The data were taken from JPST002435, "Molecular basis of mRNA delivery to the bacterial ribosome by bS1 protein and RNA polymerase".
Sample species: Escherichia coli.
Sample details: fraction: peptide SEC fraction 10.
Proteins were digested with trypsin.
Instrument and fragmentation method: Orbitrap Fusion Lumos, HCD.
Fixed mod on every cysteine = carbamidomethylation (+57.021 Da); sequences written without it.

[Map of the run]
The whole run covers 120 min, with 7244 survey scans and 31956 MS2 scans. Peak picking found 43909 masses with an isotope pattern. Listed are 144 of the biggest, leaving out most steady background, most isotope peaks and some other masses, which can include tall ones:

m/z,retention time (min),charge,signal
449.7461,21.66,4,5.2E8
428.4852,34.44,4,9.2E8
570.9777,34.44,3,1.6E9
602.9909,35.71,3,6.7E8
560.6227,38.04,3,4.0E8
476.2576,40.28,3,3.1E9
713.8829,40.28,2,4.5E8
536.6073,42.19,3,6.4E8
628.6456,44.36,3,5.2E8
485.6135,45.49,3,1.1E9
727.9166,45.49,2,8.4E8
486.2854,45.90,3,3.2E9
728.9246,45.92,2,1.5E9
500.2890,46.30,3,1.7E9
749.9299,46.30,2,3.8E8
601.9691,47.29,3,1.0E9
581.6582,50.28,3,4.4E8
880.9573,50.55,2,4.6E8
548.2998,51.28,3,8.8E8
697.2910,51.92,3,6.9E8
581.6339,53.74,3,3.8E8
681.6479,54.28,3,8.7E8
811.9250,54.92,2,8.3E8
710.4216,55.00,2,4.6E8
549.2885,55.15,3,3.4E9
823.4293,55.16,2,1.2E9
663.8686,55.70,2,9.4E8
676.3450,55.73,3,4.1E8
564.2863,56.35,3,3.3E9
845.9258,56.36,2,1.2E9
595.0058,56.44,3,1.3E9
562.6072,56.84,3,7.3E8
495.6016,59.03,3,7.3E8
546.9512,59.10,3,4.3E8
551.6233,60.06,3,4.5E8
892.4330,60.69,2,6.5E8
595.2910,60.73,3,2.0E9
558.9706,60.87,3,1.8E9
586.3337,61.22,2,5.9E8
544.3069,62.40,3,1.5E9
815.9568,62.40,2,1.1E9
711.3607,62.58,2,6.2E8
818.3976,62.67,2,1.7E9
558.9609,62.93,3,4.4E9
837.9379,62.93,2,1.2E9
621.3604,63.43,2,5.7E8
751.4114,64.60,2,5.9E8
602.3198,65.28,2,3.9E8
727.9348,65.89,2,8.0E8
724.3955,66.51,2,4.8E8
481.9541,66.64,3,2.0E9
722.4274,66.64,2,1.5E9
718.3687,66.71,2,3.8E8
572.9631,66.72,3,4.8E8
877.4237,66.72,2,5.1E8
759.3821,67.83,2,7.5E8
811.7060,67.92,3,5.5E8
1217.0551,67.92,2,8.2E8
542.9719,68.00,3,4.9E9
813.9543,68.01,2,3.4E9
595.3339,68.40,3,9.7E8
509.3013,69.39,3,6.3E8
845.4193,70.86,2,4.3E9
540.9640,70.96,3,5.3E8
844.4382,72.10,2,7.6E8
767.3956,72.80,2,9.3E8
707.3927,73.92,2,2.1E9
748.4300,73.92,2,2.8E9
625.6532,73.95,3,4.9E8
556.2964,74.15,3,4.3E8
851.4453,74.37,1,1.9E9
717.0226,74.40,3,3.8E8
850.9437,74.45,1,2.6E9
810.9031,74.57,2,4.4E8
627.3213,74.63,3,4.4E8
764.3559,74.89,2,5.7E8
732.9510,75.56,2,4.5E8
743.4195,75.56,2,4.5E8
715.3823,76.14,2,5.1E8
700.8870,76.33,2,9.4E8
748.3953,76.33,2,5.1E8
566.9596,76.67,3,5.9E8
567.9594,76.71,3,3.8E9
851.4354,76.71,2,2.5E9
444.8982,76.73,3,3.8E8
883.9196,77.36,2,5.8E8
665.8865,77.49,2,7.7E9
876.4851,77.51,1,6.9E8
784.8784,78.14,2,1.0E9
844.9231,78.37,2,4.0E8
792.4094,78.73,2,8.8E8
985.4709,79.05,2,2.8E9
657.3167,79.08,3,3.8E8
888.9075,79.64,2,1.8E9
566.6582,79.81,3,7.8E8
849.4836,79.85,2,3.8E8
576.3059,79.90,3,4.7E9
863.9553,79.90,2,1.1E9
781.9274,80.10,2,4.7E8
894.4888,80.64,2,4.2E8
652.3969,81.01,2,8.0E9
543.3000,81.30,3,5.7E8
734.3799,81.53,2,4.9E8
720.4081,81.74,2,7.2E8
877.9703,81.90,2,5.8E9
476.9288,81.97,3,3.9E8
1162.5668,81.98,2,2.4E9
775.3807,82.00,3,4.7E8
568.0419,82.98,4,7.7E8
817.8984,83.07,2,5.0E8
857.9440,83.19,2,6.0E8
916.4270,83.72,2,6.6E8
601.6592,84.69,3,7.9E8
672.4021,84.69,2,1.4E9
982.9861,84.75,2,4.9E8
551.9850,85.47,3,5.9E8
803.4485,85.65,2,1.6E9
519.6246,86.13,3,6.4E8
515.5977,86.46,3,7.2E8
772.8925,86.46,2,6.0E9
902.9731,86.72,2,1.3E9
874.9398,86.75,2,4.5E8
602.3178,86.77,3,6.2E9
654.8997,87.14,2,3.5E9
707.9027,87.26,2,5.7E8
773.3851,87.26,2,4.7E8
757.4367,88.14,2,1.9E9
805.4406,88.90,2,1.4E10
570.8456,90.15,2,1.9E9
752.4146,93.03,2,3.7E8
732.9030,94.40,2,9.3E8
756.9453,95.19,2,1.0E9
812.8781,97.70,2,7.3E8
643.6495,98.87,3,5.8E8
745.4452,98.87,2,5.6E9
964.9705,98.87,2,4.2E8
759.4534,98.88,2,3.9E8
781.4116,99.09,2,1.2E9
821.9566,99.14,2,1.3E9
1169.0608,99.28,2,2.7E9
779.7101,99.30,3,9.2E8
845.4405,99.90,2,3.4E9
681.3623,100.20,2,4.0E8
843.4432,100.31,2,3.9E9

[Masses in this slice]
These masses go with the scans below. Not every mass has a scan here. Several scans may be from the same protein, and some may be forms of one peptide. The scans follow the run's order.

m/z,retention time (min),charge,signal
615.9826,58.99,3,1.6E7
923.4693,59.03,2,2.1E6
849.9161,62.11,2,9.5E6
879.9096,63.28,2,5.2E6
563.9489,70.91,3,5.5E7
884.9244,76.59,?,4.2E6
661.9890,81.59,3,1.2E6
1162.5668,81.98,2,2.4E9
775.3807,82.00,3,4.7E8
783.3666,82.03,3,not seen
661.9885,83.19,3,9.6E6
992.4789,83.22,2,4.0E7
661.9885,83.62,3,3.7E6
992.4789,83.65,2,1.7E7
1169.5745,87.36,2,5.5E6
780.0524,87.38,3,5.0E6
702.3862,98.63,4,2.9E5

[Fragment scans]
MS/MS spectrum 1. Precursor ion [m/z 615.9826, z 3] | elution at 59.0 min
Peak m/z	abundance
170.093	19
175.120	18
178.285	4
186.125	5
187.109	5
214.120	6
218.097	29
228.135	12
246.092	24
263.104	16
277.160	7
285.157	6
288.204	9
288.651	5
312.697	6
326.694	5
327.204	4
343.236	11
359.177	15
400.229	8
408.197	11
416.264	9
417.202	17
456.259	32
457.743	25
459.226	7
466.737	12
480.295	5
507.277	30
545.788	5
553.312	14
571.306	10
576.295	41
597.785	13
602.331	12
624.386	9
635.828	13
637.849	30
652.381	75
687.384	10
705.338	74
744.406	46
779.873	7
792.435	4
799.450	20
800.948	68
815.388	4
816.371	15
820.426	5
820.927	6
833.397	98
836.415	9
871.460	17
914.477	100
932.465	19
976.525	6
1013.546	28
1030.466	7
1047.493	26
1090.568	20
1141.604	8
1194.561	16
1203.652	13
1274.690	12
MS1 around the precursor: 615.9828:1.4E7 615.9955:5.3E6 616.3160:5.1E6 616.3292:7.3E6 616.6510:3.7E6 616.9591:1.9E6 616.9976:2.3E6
Ions assigned:
y1 +R: 175.120
y2 +I: 288.204
y3 +Q: 416.264
y4 +C: 576.295
y4^2: 288.651
y5 +E: 705.338
y6 +Q: 833.397
y6^2: 417.202
y7 +V: 932.465
y7^2: 466.737
y8 +D: 1047.493
y9 +F: 1194.561
y9^2: 597.785
b4: 456.259
b5 +P: 553.312
b5^2: 277.160
b6 +V: 652.381
b6^2: 326.694
b7 +F: 799.450
b7^2: 400.229
b8 +D: 914.477
b8^2: 457.743
b9 +V: 1013.546
b9^2: 507.277
b10 +Q: 1141.604
b10^2: 571.306
b11^2 +E: 635.828
b13^2 +CQ: 779.873
b14^2 +I: 836.415
y6-H2O: 815.388
y6-NH3: 816.371
y6-H2O^2: 408.197
y8-NH3: 1030.466
a6: 624.386
internal-VQ: 228.135
internal-FD: 263.104
internal-PVFD: 459.226
Best candidate: RLGEPVFDVQECQIR
How sure: near certain, 99%
Runners-up: none

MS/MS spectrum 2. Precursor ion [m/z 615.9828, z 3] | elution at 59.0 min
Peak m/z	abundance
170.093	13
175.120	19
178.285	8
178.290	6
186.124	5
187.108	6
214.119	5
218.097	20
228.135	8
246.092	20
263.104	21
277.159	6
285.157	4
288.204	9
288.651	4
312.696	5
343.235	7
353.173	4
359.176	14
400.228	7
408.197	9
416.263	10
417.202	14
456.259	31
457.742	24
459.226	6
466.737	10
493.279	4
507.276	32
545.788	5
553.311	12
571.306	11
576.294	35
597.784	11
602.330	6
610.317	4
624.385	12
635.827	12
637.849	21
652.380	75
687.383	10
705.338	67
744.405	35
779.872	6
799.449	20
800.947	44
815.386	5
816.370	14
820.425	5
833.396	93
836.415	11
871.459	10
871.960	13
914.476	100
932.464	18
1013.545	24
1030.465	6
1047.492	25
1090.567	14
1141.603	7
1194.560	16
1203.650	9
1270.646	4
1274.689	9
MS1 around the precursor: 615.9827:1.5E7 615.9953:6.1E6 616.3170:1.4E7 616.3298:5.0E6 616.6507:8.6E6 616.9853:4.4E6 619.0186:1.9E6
The same precursor as scan 1 and at about the same time. Shared peaks include that scan's y5, y6, y6^2, y7, y7^2, y8, y9 and y9^2.
Ions assigned:
y1 +R: 175.120
y2 +I: 288.204
y3 +Q: 416.263
y4 +C: 576.294
y4^2: 288.651
y5 +E: 705.338
y5^2: 353.173
y6 +Q: 833.396
y6^2: 417.202
y7 +V: 932.464
y7^2: 466.737
y8 +D: 1047.492
y9 +F: 1194.560
y9^2: 597.784
b4: 456.259
b5 +P: 553.311
b5^2: 277.159
b6 +V: 652.380
b7 +F: 799.449
b7^2: 400.228
b8 +D: 914.476
b8^2: 457.742
b9 +V: 1013.545
b9^2: 507.276
b10 +Q: 1141.603
b10^2: 571.306
b11 +E: 1270.646
b11^2: 635.827
b13^2 +CQ: 779.872
b14^2 +I: 836.415
y6-H2O: 815.386
y6-NH3: 816.370
y6-H2O^2: 408.197
y8-NH3: 1030.465
a6: 624.385
internal-VQ: 228.135
internal-FD: 263.104
internal-PVFD: 459.226
Best candidate: RLGEPVFDVQECQIR
How sure: near certain, 99%
Runners-up: none

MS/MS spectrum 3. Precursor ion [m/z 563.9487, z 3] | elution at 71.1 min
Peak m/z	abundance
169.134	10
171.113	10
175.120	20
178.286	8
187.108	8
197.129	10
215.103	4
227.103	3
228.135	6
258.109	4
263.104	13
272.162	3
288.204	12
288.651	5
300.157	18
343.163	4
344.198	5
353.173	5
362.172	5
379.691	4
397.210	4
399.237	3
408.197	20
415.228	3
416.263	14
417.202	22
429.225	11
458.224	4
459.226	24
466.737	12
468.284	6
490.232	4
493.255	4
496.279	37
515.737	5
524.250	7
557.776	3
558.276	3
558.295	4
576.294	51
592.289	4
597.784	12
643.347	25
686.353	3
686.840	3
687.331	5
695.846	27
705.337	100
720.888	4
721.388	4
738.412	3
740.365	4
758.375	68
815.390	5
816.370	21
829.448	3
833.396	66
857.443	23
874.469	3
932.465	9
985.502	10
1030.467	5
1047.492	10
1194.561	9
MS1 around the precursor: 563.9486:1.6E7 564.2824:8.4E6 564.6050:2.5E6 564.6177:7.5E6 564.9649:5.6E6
Compared with scan 1, the neutral mass is about 156.10 Da lighter. The peaks in common include scan 1's y5, y6, y6^2, y7, y7^2, y8, y9 and y9^2. Shifted by that mass: scan 1's b4 to 300.157 (b3 here), b5 to 397.210 (b4 here), b6 to 496.279 (b5 here), b7 to 643.347 (b6 here), b8 to 758.375 (b7 here).
Ions assigned:
y1 +R: 175.120
y2 +I: 288.204
y3 +Q: 416.263
y4 +C: 576.294
y4^2: 288.651
y5 +E: 705.337
y5^2: 353.173
y6 +Q: 833.396
y6^2: 417.202
y7 +V: 932.465
y7^2: 466.737
y8 +D: 1047.492
y8^2: 524.250
y9 +F: 1194.561
y9^2: 597.784
y11^2 +PV: 695.846
b2 +LG: 171.113
b3 +E: 300.157
b4 +P: 397.210
b5 +V: 496.279
b6 +F: 643.347
b7 +D: 758.375
b8 +V: 857.443
b9 +Q: 985.502
y3-NH3: 399.237
y5-H2O: 687.331
y6-H2O: 815.390
y6-NH3: 816.370
y6-H2O^2: 408.197
y7-NH3^2: 458.224
y8-NH3: 1030.467
y8-NH3^2: 515.737
y11-H2O^2: 686.840
b7-H2O: 740.365
a3: 272.162
a5: 468.284
a8: 829.448
precursor-NH3^3: 558.276
internal-PV-CO: 169.134
internal-DV-CO: 187.108
internal-PV: 197.129
internal-DV: 215.103
internal-EP: 227.103
internal-VQ: 228.135
internal-QE: 258.109
internal-FD: 263.104
internal-DVQ: 343.163
internal-PVF: 344.198
internal-VFD: 362.172
internal-PVFD: 459.226
internal-FDVQ: 490.232
internal-PVFDV: 558.295
internal-PVFDVQ: 686.353
Best candidate: LGEPVFDVQECQIR
How sure: near certain, 99%
Runners-up: none

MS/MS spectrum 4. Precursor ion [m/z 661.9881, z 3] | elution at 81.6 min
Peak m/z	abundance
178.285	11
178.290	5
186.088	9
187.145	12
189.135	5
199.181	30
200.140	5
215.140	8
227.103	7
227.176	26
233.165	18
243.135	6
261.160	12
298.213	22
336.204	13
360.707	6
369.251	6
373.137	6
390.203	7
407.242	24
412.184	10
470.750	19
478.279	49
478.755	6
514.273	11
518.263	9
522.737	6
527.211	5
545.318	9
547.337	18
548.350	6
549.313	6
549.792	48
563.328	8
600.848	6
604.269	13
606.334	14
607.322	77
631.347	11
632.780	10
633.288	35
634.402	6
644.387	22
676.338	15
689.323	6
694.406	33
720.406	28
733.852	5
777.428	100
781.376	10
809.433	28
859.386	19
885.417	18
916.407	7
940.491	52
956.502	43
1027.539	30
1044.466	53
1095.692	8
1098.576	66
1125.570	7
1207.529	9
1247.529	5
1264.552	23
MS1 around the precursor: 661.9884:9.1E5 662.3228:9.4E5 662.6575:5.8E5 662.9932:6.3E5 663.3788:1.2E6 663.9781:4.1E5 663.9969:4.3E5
Ions assigned:
y1 +R(me): 189.135
y2 +F: 336.204
y3 +A: 407.242
y4 +A: 478.279
y5 +E: 607.322
y6 +L: 720.406
y6^2: 360.707
y7 +G: 777.428
y8 +Y: 940.491
y8^2: 470.750
y10 +GQ: 1125.570
y12^2 +PE: 676.338
y13^2 +D: 733.852
b2 +FI: 261.160
b3 +E: 390.203
b4 +Q: 518.263
b5 +D: 633.288
b7 +PE: 859.386
b8 +G: 916.407
b9 +Q: 1044.466
b10 +Y: 1207.529
b11 +G: 1264.552
b11-NH3: 1247.529
a2: 233.165
internal-GQ: 186.088
internal-IE-CO: 215.140
internal-PE: 227.103
internal-IE: 243.135
internal-EQD: 373.137
internal-PEGQ: 412.184
Best candidate: FIEQDPEGQYGLEAAFR(me)
How sure: very likely, 90%
Runners-up: none

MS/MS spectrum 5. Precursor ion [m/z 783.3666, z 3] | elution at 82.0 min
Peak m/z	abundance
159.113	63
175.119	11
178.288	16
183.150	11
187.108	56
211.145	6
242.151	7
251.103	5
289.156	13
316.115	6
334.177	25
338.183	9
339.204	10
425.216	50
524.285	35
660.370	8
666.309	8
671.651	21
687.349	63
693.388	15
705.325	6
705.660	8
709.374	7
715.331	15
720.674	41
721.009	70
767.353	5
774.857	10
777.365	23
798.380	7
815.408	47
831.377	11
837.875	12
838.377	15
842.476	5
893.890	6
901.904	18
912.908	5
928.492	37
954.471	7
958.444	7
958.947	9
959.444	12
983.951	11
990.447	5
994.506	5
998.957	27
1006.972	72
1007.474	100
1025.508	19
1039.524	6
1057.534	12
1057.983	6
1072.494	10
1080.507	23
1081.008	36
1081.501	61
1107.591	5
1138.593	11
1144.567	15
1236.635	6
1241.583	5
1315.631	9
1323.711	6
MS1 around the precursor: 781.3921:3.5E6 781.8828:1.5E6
Ions assigned: -
Best candidate: unassigned

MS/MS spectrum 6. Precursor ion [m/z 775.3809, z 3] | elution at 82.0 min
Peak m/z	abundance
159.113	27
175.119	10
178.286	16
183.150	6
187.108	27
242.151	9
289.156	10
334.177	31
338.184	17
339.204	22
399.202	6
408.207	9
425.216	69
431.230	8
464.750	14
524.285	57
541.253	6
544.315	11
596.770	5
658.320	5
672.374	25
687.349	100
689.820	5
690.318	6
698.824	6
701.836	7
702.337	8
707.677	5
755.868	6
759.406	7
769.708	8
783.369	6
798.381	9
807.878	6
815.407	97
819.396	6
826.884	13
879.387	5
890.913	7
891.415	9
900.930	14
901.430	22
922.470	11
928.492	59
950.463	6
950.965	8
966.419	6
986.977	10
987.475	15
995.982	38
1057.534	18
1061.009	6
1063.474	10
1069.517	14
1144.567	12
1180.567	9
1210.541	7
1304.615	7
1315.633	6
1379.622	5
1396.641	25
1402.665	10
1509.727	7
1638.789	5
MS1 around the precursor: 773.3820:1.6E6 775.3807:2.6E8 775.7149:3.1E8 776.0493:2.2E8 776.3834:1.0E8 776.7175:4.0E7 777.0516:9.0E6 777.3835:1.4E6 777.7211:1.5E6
Ions assigned:
y1 +R: 175.119
y2 +Y: 338.184
y3 +S: 425.216
y4 +V: 524.285
y5 +Y: 687.349
y6 +Q: 815.407
y6^2: 408.207
y7 +L: 928.492
y7^2: 464.750
y8 +E: 1057.534
y9 +S: 1144.567
y11 +GN: 1315.633
y11^2: 658.320
y12 +S: 1402.665
y12^2: 701.836
y13^2 +Y: 783.369
y14^2 +S: 826.884
y15^2 +Q: 890.913
y17^2 +PI: 995.982
y18^2 +F: 1069.517
b2 +SV: 187.108
b3 +F: 334.177
b4 +P: 431.230
b5 +I: 544.315
b6 +Q: 672.374
b7 +S: 759.406
b8 +Y: 922.470
b11 +SGN: 1180.567
b13 +SE: 1396.641
b14 +L: 1509.727
y6-NH3: 798.381
y6-H2O^2: 399.202
y17-H2O^2: 986.977
y17-NH3^2: 987.475
y18-NH3^2: 1061.009
b13-NH3: 1379.622
a2: 159.113
precursor-NH3^3: 769.708
internal-IQ: 242.151
internal-PIQ: 339.204
y12^2 iso1: 702.337
y15^2 iso1: 891.415
Best candidate: SVFPIQSYSGNSELQYVSYR
How sure: near certain, 99%
Runners-up: none

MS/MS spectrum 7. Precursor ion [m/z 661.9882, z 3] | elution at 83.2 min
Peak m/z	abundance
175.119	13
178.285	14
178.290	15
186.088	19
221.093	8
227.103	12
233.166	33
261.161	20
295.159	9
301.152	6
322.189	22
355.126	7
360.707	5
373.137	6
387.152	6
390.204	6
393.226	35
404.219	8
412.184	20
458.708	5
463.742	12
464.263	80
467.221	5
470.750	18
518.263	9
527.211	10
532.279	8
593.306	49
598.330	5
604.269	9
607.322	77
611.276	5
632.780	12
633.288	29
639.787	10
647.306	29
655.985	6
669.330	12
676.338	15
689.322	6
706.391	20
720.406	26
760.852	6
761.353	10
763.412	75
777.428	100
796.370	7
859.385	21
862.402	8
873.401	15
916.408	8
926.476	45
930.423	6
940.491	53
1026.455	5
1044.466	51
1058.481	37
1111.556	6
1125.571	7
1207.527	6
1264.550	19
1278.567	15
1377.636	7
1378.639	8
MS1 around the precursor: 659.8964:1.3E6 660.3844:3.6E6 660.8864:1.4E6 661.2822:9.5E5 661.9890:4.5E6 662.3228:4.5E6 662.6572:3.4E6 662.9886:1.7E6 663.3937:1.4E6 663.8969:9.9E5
The same precursor as scan 4, but 2 min later. A modification may sit on another residue here, which would move the fragments between the two sites. The peaks in common include scan 4's y5, y6, y6^2, y7, y8, y8^2, y10 and y12^2.
Ions assigned:
y1 +R: 175.119
y2 +F: 322.189
y3 +A: 393.226
y4 +A: 464.263
y5 +E(me): 607.322
y6 +L: 720.406
y6^2: 360.707
y7 +G: 777.428
y8 +Y: 940.491
y8^2: 470.750
y10 +GQ: 1125.571
y12^2 +PE: 676.338
y15^2 +EQD: 862.402
b2 +FI: 261.161
b3 +E: 390.204
b4 +Q: 518.263
b5 +D: 633.288
b7 +PE: 859.385
b8 +G: 916.408
b9 +Q: 1044.466
b10 +Y: 1207.527
b11 +G: 1264.550
b12 +L: 1377.636
y5-H2O^2: 295.159
b9-H2O: 1026.455
a2: 233.166
precursor-H2O^3: 655.985
internal-GQ: 186.088
internal-YG: 221.093
internal-PE: 227.103
internal-EQD-H2O: 355.126
internal-EQD: 373.137
internal-PEGQ: 412.184
b12 iso1: 1378.639
Best candidate: FIEQDPEGQYGLE(me)AAFR
How sure: very likely, 90%
Runners-up: none

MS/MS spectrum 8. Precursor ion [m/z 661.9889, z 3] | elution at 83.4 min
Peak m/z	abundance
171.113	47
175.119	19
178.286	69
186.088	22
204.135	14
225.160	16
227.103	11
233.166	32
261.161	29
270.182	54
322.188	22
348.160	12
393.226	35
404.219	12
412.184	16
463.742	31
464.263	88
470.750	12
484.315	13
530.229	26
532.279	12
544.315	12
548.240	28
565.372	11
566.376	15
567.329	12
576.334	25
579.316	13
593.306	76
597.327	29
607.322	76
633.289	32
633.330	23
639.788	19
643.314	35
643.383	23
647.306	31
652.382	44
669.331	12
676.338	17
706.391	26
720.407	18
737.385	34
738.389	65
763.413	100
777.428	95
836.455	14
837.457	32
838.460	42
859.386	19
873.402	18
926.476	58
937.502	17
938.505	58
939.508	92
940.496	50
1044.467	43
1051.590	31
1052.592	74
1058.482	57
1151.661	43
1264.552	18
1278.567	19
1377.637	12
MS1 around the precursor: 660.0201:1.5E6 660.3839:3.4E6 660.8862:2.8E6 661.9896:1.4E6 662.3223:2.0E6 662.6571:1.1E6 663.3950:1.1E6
Same precursor as scan 7 and at about the same time. A modification may sit on another residue here, which would move the fragments between the two sites. Shared peaks include scan 7's b2, y1, y2, y3 and y4.
Ions assigned:
y1 +R: 175.119
y2 +F: 322.188
y3 +A: 393.226
y4 +A: 464.263
y5 +E: 593.306
y6 +L: 706.391
y7 +G: 763.413
y8 +Y: 926.476
y8^2: 463.742
y12^2: 669.331
b2 +FI: 261.161
b3 +E(me): 404.219
b4 +Q: 532.279
b5 +D: 647.306
b7 +PE: 873.402
b9 +GQ: 1058.482
b11 +YG: 1278.567
a2: 233.166
internal-PEGQ: 412.184
Best candidate: FIE(me)QDPEGQYGLEAAFR
How sure: very likely, 85%
Runners-up: none

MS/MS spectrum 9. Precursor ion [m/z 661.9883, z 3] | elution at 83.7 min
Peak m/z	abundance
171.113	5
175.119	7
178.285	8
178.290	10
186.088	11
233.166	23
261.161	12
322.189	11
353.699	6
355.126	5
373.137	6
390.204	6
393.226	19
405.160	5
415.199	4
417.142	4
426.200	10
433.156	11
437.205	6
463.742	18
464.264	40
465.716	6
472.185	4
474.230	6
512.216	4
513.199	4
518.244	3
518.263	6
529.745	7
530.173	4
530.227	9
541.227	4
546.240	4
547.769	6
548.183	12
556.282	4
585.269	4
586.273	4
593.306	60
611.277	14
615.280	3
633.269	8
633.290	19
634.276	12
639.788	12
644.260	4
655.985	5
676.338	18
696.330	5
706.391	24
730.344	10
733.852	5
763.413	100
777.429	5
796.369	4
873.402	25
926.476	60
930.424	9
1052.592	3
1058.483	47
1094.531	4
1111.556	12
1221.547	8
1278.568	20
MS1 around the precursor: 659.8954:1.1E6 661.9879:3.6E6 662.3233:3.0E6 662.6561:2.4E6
The same precursor as scan 7 and at about the same time. A modification may sit on another residue here, which would move the fragments between the two sites. The peaks in common include scan 7's b3, b4, b5, y1, y2, y3, y4 and y12^2.
Ions assigned:
y1 +R: 175.119
y2 +F: 322.189
y3 +A: 393.226
y4 +A: 464.264
y5 +E: 593.306
y6 +L: 706.391
y6^2: 353.699
y7 +G: 763.413
y8 +Y: 926.476
y8^2: 463.742
y10 +GQ: 1111.556
y10^2: 556.282
y12^2 +PE(me): 676.338
y13^2 +D: 733.852
b2 +FI: 261.161
b3 +E: 390.204
b4 +Q: 518.263
b5 +D: 633.290
b6 +P: 730.344
b7 +E(me): 873.402
b8 +G: 930.424
b9 +Q: 1058.483
b10 +Y: 1221.547
b11 +G: 1278.568
y10-NH3: 1094.531
y10-NH3^2: 547.769
b5-H2O: 615.280
a2: 233.166
precursor-H2O^3: 655.985
internal-GL: 171.113
internal-GQ: 186.088
internal-EQD-H2O: 355.126
internal-EQD: 373.137
internal-PE(me)GQ: 426.200
Best candidate: FIEQDPE(me)GQYGLEAAFR
How sure: very likely, 90%
Runners-up: none

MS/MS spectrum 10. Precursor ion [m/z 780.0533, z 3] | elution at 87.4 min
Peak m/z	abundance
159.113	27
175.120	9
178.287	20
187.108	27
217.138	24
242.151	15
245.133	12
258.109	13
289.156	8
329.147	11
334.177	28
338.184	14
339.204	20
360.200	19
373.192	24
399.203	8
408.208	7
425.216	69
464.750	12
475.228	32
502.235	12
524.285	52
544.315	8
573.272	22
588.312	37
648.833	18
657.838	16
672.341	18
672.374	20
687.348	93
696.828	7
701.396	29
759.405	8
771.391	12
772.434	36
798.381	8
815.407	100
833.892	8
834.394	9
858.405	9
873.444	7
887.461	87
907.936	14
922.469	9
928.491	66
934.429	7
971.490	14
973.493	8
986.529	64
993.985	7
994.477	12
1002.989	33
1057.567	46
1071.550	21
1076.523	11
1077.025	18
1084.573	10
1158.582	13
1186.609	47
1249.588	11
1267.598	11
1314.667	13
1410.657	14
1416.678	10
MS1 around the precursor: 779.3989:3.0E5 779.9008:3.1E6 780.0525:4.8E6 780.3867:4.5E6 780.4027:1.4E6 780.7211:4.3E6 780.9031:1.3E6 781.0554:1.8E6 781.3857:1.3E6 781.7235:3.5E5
Against scan 6, the neutral mass is about 14.02 Da heavier. The peaks in common include scan 6's y2, y3, y4, y5, y6, y6^2, y7 and y7^2. Moved by the same mass, divided by the ion's charge: that scan's b13 to 1410.657, y8 to 1071.550, y9 to 1158.582, y12 to 1416.678, y14^2 to 833.892.
Ions assigned:
y1 +R: 175.120
y2 +Y: 338.184
y3 +S: 425.216
y4 +V: 524.285
y5 +Y: 687.348
y6 +Q: 815.407
y6^2: 408.208
y7 +L: 928.491
y7^2: 464.750
y8 +E(me): 1071.550
y9 +S: 1158.582
y12 +SGN: 1416.678
y14^2 +SY: 833.892
y17^2 +PIQ: 1002.989
y18^2 +F: 1076.523
b2 +SV: 187.108
b3 +F: 334.177
b5 +PI: 544.315
b6 +Q: 672.374
b7 +S: 759.405
b8 +Y: 922.469
b12: 1267.598
b13 +E(me): 1410.657
y6-NH3: 798.381
y6-H2O^2: 399.203
y17-H2O^2: 993.985
y17-NH3^2: 994.477
b12-H2O: 1249.588
a2: 159.113
internal-IQ: 242.151
internal-PIQ: 339.204
y14^2 iso1: 834.394
y18^2 iso1: 1077.025
Best candidate: SVFPIQSYSGNSE(me)LQYVSYR
How sure: very likely, 90%
Runners-up: none

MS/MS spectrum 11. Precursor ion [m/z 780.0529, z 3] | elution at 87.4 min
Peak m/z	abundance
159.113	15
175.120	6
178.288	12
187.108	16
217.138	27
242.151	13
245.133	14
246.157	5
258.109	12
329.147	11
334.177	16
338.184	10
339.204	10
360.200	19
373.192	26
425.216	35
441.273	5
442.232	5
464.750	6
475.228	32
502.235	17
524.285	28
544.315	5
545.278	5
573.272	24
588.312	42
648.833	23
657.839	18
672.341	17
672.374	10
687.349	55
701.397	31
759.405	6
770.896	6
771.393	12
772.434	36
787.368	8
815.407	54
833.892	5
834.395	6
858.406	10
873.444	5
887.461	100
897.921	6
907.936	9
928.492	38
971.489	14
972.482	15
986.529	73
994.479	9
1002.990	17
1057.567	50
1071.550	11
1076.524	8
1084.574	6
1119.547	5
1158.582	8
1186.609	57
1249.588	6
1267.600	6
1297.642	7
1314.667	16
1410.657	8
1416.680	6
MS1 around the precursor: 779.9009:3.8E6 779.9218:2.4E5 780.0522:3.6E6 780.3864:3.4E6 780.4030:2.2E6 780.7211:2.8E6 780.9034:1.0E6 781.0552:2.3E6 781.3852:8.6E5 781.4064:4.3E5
Same precursor as scan 10 and at about the same time. Recurring here: that scan's y7, y7^2, y8, y9, y12, y14^2, y17^2 and y18^2.
Ions assigned:
y1 +R: 175.120
y2 +Y: 338.184
y3 +S: 425.216
y4 +V: 524.285
y5 +Y: 687.349
y6 +Q: 815.407
y7 +L: 928.492
y7^2: 464.750
y8 +E(me): 1071.550
y9 +S: 1158.582
y12 +SGN: 1416.680
y14^2 +SY: 833.892
y15^2 +Q: 897.921
y17^2 +PI: 1002.990
y18^2 +F: 1076.524
b2 +SV: 187.108
b3 +F: 334.177
b5 +PI: 544.315
b6 +Q: 672.374
b7 +S: 759.405
b12: 1267.600
b13 +E(me): 1410.657
y17-NH3^2: 994.479
b12-H2O: 1249.588
a2: 159.113
internal-PIQ: 339.204
y14^2 iso1: 834.395
Best candidate: SVFPIQSYSGNSE(me)LQYVSYR
How sure: very likely, 90%
Runners-up: none

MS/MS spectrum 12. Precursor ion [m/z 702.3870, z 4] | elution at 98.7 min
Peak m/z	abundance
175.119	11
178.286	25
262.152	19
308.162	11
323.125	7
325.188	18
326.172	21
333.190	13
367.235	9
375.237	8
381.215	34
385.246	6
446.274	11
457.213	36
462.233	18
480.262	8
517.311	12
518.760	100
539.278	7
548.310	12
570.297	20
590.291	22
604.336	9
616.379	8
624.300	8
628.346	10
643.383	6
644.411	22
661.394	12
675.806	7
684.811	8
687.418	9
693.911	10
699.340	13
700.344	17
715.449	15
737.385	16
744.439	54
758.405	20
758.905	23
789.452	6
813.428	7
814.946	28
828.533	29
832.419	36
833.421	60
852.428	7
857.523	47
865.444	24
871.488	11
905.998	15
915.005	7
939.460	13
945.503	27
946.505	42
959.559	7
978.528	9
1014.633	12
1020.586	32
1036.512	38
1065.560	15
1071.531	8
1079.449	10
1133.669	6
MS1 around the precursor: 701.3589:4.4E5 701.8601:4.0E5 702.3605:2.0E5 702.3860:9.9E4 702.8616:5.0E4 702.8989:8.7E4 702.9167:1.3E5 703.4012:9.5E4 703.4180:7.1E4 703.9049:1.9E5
Ions assigned:
y5: 624.300
y6 +L: 737.385
y7 +Q: 865.444
y8 +I: 978.528
y9 +S: 1065.560
b11^2: 628.346
b13^2 +PY: 758.405
b14^2 +L: 814.946
b15^2 +L: 871.488
b16^2 +S: 915.005
b10-NH3^2: 570.297
b16-H2O^2: 905.998
b13^2 iso1: 758.905
Best candidate: DFGKRPQVLDVPYLLSIQLDSFQK
How sure: very likely, 90%
Runners-up: none

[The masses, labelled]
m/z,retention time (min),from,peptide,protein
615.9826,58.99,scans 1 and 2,RLGEPVFDVQECQIR,rpoB
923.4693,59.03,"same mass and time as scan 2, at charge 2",RLGEPVFDVQECQIR,rpoB
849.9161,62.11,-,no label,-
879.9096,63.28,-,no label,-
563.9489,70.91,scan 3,LGEPVFDVQECQIR,rpoB
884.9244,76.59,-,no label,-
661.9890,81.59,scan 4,FIEQDPEGQYGLEAAFR(me),rpoB
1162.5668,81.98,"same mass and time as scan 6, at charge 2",SVFPIQSYSGNSELQYVSYR,rpoB
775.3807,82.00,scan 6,SVFPIQSYSGNSELQYVSYR,rpoB
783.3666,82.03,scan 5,no label,-
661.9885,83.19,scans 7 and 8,FIEQDPEGQYGLE(me)AAFR,rpoB
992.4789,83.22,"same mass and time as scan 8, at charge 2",FIE(me)QDPEGQYGLEAAFR,rpoB
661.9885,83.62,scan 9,FIEQDPE(me)GQYGLEAAFR,rpoB
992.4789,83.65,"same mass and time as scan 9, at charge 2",FIEQDPE(me)GQYGLEAAFR,rpoB
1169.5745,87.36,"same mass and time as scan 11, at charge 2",SVFPIQSYSGNSE(me)LQYVSYR,rpoB
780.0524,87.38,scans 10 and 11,SVFPIQSYSGNSE(me)LQYVSYR,rpoB
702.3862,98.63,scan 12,DFGKRPQVLDVPYLLSIQLDSFQK,rpoB

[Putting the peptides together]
- Scans 1, 2, 3, 4, 6, 7, 8, 9, 10, 11 and 12: 5 peptides of DNA-directed RNA polymerase subunit beta (rpoB, P0A8V4). These scans cover residues 14-88 of its 1342 residues.